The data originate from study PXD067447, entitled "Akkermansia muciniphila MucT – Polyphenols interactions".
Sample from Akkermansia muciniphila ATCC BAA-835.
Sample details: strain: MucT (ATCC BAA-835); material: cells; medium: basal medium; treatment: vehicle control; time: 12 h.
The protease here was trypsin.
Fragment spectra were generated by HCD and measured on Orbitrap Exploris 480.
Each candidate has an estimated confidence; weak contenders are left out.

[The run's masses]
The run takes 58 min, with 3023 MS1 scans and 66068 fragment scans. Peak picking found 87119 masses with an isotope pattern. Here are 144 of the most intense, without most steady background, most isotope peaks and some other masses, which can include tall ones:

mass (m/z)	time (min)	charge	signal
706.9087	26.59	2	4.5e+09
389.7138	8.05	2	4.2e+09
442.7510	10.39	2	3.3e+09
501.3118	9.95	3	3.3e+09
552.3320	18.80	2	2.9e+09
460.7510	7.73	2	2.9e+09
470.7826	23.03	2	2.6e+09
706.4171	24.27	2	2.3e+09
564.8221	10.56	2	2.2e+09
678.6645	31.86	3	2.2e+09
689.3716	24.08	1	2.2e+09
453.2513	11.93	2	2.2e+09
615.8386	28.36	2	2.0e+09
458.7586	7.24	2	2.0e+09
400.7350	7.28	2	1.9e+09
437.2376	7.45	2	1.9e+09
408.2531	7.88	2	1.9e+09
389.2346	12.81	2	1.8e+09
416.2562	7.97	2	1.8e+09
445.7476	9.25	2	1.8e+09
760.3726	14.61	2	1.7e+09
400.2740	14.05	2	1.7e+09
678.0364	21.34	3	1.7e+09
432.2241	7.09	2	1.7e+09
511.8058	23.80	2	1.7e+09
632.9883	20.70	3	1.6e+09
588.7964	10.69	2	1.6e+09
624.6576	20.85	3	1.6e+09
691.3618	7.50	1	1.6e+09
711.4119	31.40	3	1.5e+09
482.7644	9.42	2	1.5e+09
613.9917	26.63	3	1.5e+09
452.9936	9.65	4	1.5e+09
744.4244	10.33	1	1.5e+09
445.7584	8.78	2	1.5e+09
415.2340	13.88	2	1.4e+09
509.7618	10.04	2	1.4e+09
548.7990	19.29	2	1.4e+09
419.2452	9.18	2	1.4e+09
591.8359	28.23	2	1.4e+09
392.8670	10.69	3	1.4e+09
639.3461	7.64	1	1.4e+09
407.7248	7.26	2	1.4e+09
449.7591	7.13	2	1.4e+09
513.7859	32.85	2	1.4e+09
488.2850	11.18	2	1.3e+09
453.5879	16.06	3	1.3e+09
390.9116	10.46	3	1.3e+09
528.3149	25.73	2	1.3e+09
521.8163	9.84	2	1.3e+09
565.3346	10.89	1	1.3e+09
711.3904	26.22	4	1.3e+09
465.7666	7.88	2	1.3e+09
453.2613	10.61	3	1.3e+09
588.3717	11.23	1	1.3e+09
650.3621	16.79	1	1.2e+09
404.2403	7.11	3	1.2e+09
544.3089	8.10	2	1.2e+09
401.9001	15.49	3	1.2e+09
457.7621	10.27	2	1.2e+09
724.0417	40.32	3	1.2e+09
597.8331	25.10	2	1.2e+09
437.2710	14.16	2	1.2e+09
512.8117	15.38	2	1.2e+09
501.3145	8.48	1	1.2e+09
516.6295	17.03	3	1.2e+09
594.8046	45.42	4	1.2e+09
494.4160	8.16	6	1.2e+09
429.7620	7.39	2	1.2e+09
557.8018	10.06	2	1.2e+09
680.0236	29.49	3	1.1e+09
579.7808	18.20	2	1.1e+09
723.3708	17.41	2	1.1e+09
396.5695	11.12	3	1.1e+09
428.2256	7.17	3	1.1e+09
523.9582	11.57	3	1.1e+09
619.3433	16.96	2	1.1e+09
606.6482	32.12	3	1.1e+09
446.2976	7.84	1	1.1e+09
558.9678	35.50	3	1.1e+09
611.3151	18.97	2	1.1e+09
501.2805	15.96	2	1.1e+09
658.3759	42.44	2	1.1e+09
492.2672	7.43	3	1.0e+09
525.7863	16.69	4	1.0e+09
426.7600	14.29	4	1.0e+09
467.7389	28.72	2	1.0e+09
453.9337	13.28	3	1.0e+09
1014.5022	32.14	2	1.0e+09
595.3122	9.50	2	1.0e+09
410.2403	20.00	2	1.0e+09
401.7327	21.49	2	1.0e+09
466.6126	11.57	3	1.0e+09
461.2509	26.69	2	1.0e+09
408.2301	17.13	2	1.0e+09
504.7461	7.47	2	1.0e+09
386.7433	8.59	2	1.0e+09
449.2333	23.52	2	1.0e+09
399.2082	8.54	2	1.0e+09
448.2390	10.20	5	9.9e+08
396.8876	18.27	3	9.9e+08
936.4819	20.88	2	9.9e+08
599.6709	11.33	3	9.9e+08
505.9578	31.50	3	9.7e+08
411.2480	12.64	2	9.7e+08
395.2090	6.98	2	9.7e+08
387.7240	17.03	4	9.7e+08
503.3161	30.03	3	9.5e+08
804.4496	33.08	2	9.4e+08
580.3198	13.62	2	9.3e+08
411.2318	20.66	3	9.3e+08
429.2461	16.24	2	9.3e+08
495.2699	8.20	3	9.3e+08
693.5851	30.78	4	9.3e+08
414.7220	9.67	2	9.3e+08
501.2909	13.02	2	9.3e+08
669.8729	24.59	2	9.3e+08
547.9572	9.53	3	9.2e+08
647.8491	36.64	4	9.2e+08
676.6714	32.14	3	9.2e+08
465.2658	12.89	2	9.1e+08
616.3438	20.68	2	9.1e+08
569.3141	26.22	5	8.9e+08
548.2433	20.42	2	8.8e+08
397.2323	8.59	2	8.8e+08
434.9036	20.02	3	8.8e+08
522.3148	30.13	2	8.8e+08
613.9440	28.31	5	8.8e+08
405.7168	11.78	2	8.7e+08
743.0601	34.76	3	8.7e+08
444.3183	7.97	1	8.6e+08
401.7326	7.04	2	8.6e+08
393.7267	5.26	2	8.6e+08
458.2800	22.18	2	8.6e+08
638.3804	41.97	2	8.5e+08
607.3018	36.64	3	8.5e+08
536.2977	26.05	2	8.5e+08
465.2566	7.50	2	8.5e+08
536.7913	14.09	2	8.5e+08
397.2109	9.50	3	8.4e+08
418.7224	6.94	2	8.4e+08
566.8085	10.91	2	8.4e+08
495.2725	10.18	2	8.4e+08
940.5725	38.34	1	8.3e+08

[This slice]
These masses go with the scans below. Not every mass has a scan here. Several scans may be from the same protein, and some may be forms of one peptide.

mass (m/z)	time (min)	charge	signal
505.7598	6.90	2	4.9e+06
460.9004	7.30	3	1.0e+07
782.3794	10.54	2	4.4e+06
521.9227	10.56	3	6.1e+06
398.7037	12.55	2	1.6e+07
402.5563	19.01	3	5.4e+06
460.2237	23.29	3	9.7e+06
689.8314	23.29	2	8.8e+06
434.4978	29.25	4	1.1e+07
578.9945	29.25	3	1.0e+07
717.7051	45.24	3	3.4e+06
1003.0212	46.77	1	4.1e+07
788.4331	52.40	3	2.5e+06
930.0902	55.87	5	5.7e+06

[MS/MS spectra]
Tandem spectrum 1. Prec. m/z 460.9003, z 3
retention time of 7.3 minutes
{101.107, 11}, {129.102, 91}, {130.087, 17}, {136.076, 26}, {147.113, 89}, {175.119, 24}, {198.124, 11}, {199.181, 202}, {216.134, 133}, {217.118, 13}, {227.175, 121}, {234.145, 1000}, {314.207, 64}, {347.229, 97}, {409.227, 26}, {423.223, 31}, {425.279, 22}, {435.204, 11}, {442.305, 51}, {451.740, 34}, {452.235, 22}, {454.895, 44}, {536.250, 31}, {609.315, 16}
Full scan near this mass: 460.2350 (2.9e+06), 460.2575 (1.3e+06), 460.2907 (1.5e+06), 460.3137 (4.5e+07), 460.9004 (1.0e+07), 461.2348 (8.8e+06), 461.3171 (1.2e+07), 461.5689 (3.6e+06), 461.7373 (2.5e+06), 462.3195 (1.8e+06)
Fragment ions:
y1 +R	175.119
y3 +ME	435.204
y4 +T	536.250
y9++	609.315
b6++	423.223
prec-H2O+++	454.895
immonium K	101.107
immonium Y	136.076
Candidate: YYRKPHTMER, probability 0.90

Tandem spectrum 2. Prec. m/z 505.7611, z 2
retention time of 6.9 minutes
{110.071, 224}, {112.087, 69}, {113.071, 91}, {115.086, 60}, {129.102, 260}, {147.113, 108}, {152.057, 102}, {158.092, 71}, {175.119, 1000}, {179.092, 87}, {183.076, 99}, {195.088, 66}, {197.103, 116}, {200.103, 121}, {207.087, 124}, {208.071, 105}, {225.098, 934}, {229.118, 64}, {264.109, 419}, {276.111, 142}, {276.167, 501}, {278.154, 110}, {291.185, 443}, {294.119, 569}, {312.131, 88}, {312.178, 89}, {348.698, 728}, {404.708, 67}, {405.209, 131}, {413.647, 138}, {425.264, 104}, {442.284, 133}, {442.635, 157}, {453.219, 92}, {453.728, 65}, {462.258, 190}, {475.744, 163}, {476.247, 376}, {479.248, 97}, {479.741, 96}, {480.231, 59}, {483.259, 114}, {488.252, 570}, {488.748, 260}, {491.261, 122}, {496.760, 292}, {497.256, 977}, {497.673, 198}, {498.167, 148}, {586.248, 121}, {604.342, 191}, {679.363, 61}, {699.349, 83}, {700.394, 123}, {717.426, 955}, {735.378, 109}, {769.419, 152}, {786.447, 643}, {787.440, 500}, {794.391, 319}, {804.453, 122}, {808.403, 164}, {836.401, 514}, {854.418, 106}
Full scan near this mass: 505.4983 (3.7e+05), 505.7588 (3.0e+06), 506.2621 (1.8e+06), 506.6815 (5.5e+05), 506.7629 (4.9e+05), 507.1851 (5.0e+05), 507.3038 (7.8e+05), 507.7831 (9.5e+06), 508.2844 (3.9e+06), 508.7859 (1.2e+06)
Fragment ions:
y1 +R	175.119
y2 +H	312.178
y3 +I	425.264
y4++ +R	291.185
y5++ +D	348.698
b2 +AQ	200.103
b6	699.349
b7 +H	836.401
y1-NH3	158.092
y5-NH3	679.363
y6-NH3	794.391
b2-NH3	183.076
a7	808.403
prec-H2O++	496.760
immonium H	110.071
immonium R-NH3	112.087
Candidate: AQDDRIHR, probability 0.99

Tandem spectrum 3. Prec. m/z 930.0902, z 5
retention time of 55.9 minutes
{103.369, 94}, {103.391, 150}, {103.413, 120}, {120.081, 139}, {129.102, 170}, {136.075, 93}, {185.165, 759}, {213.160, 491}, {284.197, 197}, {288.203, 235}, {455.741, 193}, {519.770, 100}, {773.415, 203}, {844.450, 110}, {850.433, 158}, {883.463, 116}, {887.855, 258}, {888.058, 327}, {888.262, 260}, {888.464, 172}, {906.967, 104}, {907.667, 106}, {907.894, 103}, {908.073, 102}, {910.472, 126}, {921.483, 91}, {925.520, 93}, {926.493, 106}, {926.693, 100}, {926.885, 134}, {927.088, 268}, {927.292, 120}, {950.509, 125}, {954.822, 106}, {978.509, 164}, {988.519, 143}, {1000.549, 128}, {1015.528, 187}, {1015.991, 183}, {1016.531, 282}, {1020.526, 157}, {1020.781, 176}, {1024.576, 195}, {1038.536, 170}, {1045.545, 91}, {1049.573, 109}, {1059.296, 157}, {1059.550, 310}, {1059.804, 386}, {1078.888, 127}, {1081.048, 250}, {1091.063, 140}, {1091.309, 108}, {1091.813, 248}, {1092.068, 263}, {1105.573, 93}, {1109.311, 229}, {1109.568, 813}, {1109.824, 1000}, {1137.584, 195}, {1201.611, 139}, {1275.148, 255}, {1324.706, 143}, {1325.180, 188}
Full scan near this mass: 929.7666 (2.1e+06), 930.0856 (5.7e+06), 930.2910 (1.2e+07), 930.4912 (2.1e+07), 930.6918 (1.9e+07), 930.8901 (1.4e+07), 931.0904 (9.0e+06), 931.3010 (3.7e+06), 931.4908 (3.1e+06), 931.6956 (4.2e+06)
Fragment ions: no assignments
Candidate: not identified

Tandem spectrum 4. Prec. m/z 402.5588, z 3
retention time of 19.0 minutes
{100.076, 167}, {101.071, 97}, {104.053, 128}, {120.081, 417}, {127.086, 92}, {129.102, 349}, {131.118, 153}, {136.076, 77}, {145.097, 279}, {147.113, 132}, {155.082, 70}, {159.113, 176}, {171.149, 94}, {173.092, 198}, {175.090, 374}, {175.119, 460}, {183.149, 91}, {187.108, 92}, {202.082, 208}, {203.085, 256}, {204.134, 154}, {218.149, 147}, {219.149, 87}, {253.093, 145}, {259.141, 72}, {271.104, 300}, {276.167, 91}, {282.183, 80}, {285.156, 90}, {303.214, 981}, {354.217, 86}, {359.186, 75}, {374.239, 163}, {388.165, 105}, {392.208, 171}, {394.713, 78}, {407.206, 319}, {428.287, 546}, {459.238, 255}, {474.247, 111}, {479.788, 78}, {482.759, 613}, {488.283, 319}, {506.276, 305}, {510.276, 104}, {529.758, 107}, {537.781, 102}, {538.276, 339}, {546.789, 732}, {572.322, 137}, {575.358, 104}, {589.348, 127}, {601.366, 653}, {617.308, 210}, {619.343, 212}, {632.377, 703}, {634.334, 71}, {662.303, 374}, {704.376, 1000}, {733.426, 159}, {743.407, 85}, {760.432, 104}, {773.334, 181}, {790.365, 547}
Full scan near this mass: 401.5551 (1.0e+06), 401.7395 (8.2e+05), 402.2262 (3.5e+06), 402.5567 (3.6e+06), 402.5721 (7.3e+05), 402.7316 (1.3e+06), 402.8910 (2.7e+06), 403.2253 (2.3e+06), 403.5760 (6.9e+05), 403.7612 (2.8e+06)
Fragment ions:
y1 +R	175.119
y2 +K	303.214
y7++	482.759
y8++ +Q	546.789
b6++	394.713
y7-NH3++	474.247
y8-H2O++	537.781
y8-NH3++	538.276
immonium Q	101.071
immonium F	120.081
Candidate: IQGFRWDKR, probability 0.80; or something unlisted, probability 0.20
Probable co-eluting peptide: ATGFPIAK [z=2] - y1 147.113, b2 173.092, y2 218.149, y4 428.287, y5 575.358, y6 632.377, y7 733.426

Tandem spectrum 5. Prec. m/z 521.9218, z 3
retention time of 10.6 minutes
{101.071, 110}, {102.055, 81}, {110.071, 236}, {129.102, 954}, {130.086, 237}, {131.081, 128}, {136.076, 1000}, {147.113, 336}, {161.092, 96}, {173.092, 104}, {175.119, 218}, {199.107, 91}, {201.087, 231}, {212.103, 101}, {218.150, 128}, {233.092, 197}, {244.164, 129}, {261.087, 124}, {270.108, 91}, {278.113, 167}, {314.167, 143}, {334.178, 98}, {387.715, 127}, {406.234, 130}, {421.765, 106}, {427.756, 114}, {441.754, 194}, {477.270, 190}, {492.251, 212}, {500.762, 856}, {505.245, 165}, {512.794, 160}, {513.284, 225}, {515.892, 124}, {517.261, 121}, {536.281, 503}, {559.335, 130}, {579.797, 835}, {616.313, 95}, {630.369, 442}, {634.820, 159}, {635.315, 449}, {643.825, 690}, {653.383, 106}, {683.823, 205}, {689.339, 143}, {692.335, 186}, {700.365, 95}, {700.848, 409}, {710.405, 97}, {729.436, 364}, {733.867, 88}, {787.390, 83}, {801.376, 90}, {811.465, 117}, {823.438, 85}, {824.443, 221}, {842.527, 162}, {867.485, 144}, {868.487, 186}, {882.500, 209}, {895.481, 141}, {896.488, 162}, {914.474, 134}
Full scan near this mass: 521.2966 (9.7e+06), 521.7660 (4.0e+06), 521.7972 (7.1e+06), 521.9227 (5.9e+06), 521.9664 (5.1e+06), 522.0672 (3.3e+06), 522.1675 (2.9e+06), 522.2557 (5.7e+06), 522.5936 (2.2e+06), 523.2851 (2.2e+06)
Fragment ions:
y1 +R	175.119
y6++	387.715
y8++ +PE	500.762
y9++ +A	536.281
y10++ +S	579.797
y11++ +Q	643.825
y12++ +N	700.848
b2 +YN	278.113
y8-NH3++	492.251
y11-H2O++	634.820
y11-NH3++	635.315
y12-NH3++	692.335
b2-NH3	261.087
immonium Q	101.071
immonium E	102.055
immonium Y	136.076
Candidate: YNQSAPENESLRR, probability 0.99

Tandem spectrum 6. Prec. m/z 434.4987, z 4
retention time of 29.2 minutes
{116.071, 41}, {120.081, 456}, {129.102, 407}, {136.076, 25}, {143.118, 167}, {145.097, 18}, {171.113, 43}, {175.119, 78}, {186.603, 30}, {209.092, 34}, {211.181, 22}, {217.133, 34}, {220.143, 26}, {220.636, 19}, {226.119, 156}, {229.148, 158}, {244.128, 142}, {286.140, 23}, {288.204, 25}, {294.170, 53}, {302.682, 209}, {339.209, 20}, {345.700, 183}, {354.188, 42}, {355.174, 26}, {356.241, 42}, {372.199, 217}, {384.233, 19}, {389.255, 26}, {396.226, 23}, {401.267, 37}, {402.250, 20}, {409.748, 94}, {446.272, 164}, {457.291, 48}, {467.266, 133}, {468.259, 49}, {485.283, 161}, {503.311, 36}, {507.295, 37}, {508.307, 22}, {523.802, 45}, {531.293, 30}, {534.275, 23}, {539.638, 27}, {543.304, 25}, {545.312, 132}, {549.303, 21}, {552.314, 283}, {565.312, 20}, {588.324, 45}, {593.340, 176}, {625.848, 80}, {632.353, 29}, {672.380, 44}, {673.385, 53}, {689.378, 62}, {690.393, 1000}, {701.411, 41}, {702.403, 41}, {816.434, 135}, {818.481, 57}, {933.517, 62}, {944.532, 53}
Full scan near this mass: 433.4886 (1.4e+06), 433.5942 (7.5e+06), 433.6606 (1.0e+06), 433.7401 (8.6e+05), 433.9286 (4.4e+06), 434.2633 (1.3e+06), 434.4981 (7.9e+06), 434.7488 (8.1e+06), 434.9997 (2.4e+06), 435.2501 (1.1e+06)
Fragment ions:
y1 +R	175.119
y2 +I	288.204
y3 +T	389.255
y4 +G	446.272
y5 +F	593.340
y6 +P	690.393
y6++	345.700
y7 +K	818.481
y7++	409.748
y8 +D	933.517
y8++	467.266
y9++ +L	523.802
y10++ +G	552.314
y11++ +F	625.848
y13+++ +RL	507.295
y14+++ +N	545.312
b3 +TNR	372.199
b3++	186.603
b4 +L	485.283
b5 +F	632.353
b6 +G	689.378
y6-H2O	672.380
y10-H2O++	543.304
y12-H2O++	673.385
b3-H2O	354.188
b3-NH3	355.174
b4-NH3	468.259
a4	457.291
internal-GL-CO	143.118
internal-GL	171.113
internal-DK	244.128
internal-GLD	286.140
internal-NRL	384.233
immonium F	120.081
Candidate: TNRLFGLDKPFGTIR, probability 0.99

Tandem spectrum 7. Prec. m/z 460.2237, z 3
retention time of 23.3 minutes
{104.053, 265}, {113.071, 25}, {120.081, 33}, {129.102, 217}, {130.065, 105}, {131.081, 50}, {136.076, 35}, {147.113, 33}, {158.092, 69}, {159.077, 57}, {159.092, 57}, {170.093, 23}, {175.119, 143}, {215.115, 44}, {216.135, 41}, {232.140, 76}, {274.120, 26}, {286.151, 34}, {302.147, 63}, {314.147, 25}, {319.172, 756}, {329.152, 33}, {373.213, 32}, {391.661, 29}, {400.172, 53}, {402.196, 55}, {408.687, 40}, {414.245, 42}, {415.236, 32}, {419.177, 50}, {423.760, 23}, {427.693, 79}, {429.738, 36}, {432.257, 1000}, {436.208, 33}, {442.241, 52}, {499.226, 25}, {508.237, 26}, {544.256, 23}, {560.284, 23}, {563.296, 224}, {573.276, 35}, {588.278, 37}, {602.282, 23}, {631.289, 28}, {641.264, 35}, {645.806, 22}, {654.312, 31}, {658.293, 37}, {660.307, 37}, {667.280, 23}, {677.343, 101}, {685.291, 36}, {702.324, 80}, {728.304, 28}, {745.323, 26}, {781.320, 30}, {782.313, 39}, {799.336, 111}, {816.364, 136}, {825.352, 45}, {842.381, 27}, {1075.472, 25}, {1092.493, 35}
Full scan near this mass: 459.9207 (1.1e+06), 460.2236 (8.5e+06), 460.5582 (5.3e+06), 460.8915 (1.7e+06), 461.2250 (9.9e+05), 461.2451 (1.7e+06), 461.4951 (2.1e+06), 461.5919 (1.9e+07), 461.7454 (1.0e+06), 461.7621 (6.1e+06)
Fragment ions:
y1 +R	175.119
y2 +G	232.140
y3 +S	319.172
y4 +L	432.257
y5 +M	563.296
y6 +N	677.343
y9 +DWN	1092.493
y11++ +SK	654.312
b2 +AS	159.077
b4 +KD	402.196
b5 +W	588.278
b6 +N	702.324
b7 +N	816.364
b7++	408.687
y1-NH3	158.092
y2-NH3	215.115
y3-NH3	302.147
y4-H2O	414.245
y9-NH3	1075.472
y10-NH3++	602.282
b6-NH3	685.291
b7-NH3	799.336
b7-NH3++	400.172
a2	131.081
a5	560.284
internal-SK	216.135
internal-KDWN	544.256
immonium M	104.053
immonium W	159.092
Candidate: ASKDWNNMLSGR, probability 0.99

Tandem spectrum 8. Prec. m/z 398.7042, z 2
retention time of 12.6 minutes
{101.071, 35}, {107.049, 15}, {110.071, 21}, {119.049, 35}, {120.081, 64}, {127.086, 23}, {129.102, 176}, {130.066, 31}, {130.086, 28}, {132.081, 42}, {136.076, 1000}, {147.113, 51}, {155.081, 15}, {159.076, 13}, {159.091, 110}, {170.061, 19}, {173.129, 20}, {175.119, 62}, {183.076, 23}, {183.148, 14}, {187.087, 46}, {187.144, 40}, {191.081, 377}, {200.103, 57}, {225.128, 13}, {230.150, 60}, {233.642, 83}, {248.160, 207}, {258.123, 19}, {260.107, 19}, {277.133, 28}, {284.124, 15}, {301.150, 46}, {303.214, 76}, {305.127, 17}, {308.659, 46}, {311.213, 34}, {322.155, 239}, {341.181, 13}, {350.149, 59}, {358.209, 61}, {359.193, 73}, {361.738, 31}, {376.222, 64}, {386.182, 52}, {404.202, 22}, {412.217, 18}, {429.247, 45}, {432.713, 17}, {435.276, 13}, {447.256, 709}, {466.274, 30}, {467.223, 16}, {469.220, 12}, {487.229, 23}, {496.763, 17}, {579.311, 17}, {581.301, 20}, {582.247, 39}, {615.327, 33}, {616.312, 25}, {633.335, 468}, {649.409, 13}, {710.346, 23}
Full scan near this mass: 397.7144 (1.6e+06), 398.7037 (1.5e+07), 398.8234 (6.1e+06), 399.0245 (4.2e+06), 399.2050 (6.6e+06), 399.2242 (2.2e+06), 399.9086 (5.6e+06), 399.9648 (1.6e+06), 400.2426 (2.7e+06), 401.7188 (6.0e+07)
Fragment ions: no assignments
Candidate: unknown

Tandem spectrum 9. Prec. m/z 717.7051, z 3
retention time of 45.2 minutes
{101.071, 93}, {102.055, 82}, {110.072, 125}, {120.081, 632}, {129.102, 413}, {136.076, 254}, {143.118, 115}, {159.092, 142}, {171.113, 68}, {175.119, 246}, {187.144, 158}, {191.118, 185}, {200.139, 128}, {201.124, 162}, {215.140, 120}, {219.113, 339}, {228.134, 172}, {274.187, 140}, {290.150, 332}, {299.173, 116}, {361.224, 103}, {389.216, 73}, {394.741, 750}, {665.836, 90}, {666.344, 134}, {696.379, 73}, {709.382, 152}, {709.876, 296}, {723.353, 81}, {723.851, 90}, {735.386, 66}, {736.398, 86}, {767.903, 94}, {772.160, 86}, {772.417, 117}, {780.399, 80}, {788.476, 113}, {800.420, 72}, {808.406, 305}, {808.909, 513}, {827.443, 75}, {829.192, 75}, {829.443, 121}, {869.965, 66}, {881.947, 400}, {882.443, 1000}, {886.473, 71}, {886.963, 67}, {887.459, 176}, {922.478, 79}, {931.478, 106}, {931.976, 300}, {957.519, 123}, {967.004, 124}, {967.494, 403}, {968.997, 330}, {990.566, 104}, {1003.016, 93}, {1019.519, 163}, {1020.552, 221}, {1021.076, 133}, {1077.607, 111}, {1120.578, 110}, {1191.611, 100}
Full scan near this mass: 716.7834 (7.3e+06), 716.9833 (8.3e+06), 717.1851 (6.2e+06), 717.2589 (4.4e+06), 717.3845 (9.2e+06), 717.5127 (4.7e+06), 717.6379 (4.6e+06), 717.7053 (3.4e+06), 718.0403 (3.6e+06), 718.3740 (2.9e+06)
Fragment ions:
y1 +R	175.119
y11++	665.836
y12++ +D	723.353
y14++ +GL	808.406
y15++ +F	881.947
y16++ +V	931.478
y17++ +A	967.004
b2 +FA	219.113
b3 +A	290.150
b4 +V	389.216
y16-H2O++	922.478
a2	191.118
a4	361.224
immonium E	102.055
immonium H	110.072
immonium F	120.081
y11++ isotope	666.344
y12++ isotope	723.851
y14++ isotope	808.909
Candidate: FAAVFGLDETLLRGMMSHR, probability 0.90

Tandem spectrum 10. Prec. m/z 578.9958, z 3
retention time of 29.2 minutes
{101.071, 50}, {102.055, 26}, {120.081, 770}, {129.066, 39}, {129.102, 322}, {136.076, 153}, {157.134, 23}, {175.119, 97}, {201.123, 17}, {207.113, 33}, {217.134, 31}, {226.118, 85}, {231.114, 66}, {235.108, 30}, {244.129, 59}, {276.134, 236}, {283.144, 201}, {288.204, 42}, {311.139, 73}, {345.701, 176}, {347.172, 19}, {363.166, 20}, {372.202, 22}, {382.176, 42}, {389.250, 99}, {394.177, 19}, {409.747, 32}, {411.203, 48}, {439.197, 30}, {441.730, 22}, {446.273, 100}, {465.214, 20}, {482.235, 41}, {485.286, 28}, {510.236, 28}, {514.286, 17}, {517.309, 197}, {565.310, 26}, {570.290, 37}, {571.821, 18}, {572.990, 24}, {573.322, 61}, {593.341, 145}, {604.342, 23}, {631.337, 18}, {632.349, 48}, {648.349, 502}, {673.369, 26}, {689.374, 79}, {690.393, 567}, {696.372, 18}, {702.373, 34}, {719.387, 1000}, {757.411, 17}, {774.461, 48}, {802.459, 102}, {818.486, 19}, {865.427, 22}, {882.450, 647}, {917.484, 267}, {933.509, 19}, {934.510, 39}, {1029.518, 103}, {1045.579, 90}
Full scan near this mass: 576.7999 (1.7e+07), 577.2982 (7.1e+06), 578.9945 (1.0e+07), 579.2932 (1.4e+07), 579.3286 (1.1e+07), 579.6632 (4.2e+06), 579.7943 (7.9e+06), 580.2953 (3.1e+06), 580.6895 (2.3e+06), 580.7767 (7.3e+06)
Same neutral mass as scan 6, in a different charge state and at about the same time. The peaks in common include that scan's y3, y4, y5, y6, y6++, y7, y7++ and y8.
Fragment ions:
y1 +R	175.119
y2 +I	288.204
y3 +T	389.250
y4 +G	446.273
y5 +F	593.341
y6 +P	690.393
y6++	345.701
y7 +K	818.486
y7++	409.747
y8 +D	933.509
b3 +TNR	372.202
b4 +L	485.286
b5 +F	632.349
b6 +G	689.374
b7 +L	802.459
b8 +D	917.484
b9 +K	1045.579
b10++ +P	571.821
y6-NH3	673.369
b9-H2O++	514.286
a7	774.461
prec-H2O+++	572.990
prec-NH3+++	573.322
immonium F	120.081
Candidate: TNRLFGLDKPFGTIR, probability 0.99
Probable co-eluting peptide: GAFYAMQTLR [z=2] - b2 129.066, b3 276.134, b4 439.197, b5 510.236, y4 517.309, y5 648.349, y6 719.387, y7 882.450, y8 1029.518

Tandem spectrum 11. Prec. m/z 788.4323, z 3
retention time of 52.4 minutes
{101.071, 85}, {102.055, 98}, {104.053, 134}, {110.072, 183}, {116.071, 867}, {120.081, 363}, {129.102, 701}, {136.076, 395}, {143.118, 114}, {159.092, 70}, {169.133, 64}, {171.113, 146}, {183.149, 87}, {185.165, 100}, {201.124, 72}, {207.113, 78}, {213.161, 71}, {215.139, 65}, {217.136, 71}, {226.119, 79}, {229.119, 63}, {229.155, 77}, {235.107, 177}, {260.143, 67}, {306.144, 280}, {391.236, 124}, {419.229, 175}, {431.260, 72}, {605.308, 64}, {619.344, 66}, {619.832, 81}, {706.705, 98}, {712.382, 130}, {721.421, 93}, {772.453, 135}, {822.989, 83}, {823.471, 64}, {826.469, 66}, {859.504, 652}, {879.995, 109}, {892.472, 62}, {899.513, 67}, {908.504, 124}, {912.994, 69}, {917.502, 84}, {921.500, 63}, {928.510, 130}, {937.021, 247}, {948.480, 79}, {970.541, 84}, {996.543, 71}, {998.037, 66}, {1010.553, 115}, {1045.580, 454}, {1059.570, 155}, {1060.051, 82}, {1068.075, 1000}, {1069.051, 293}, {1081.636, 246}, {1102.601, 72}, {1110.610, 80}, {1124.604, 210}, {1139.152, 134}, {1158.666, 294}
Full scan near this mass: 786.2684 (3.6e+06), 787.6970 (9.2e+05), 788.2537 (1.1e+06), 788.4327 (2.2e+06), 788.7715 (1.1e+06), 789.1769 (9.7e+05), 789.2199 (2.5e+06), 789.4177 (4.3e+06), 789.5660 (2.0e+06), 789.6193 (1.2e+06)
Fragment ions:
y1 +P	116.071
y2 +L	229.155
b2 +VA	171.113
b13++	772.453
b14++ +T	822.989
b15++ +N	879.995
b16++ +G	908.504
b17++ +G	937.021
b18++ +F	1010.553
b19++ +D	1068.075
b20++ +L	1124.604
b4-NH3++	207.113
b16-H2O++	899.513
b17-NH3++	928.510
b19-NH3++	1059.570
a2	143.118
immonium M	104.053
immonium F	120.081
Candidate: VAMKLDKILRDFITNGGFDLP, probability 0.90

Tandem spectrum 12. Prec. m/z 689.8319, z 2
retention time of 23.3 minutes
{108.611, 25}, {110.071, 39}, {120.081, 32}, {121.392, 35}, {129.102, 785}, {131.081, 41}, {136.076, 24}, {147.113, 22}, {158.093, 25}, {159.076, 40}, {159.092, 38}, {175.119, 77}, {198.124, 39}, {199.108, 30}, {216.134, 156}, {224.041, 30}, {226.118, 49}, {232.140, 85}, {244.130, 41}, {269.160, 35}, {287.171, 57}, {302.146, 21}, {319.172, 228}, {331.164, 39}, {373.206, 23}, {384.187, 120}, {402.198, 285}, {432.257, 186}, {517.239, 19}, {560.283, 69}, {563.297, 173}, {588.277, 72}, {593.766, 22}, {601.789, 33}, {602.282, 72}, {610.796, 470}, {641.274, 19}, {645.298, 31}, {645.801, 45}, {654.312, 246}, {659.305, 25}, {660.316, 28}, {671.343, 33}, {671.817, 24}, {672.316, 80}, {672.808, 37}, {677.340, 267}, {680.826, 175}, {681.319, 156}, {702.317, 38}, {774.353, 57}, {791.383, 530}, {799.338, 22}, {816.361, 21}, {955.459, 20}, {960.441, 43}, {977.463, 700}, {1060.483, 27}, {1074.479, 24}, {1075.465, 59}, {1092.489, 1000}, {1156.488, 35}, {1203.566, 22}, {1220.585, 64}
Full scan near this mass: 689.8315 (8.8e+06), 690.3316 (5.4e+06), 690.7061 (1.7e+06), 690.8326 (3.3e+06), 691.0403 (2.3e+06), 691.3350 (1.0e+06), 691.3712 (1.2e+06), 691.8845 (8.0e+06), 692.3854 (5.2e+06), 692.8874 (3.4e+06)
The same neutral mass as scan 7, at another charge and at about the same time. Recurring here: that scan's y1, y2, y3, y4, y5, y6, y9 and y11++.
Fragment ions:
y1 +R	175.119
y2 +G	232.140
y3 +S	319.172
y4 +L	432.257
y5 +M	563.297
y6 +N	677.340
y7 +N	791.383
y8 +W	977.463
y9 +D	1092.489
y10 +K	1220.585
y10++	610.796
y11++ +S	654.312
b2 +AS	159.076
b3 +K	287.171
b4 +D	402.198
b5 +W	588.277
b6 +N	702.317
b7 +N	816.361
b9 +ML	1060.483
y1-NH3	158.093
y3-NH3	302.146
y6-NH3	660.316
y7-NH3	774.353
y8-NH3	960.441
y9-H2O	1074.479
y9-NH3	1075.465
y10-NH3	1203.566
y10-H2O++	601.789
y10-NH3++	602.282
y11-NH3++	645.801
b3-H2O	269.160
b4-H2O	384.187
b7-NH3	799.338
b11-H2O++	593.766
a2	131.081
a5	560.283
prec-H2O++	680.826
prec-NH3++	681.319
internal-SK-H2O	198.124
internal-SK	216.134
internal-KD	244.130
internal-SKD	331.164
internal-SKDW	517.239
immonium W	159.092
Candidate: ASKDWNNMLSGR, probability 0.99

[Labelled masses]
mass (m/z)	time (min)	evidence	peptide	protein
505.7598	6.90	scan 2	AQDDRIHR	Type I restriction enzyme endonuclease subunit (B2UNL0)
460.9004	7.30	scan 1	YYRKPHTMER	Type I restriction enzyme endonuclease subunit (B2UNL0)
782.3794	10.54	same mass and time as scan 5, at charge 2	YNQSAPENESLRR	Acetyltransferase (B2UNB1)
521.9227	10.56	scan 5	YNQSAPENESLRR	Acetyltransferase (B2UNB1)
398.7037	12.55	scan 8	unknown	-
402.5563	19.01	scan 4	IQGFRWDKR (uncertain)	Type I restriction enzyme endonuclease subunit (B2UNL0), if the peptide is right
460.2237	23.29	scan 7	ASKDWNNMLSGR	Acetyltransferase (B2UNB1)
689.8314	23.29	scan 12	ASKDWNNMLSGR	Acetyltransferase (B2UNB1)
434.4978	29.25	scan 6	TNRLFGLDKPFGTIR	Type I restriction enzyme endonuclease subunit (B2UNL0)
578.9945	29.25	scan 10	TNRLFGLDKPFGTIR	Type I restriction enzyme endonuclease subunit (B2UNL0)
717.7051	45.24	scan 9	FAAVFGLDETLLRGMMSHR	Type I restriction enzyme endonuclease subunit (B2UNL0)
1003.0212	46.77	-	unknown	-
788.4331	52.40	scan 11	VAMKLDKILRDFITNGGFDLP	Type I restriction enzyme endonuclease subunit (B2UNL0)
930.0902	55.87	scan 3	unknown	-

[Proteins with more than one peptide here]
- Scans 1, 2, 6, 9, 10 and 11: 5 peptides of Type I restriction enzyme endonuclease subunit (Amuc_1913, B2UNL0). These scans cover residues 707-731, 952-978 and 1019-1039 of its 1039 residues. Scan 4 may belong here too.
- Scans 5, 7 and 12: 2 peptides of Acetyltransferase (Amuc_0384, B2UNB1). These scans cover residues 2-13 and 36-48 of its 213 residues.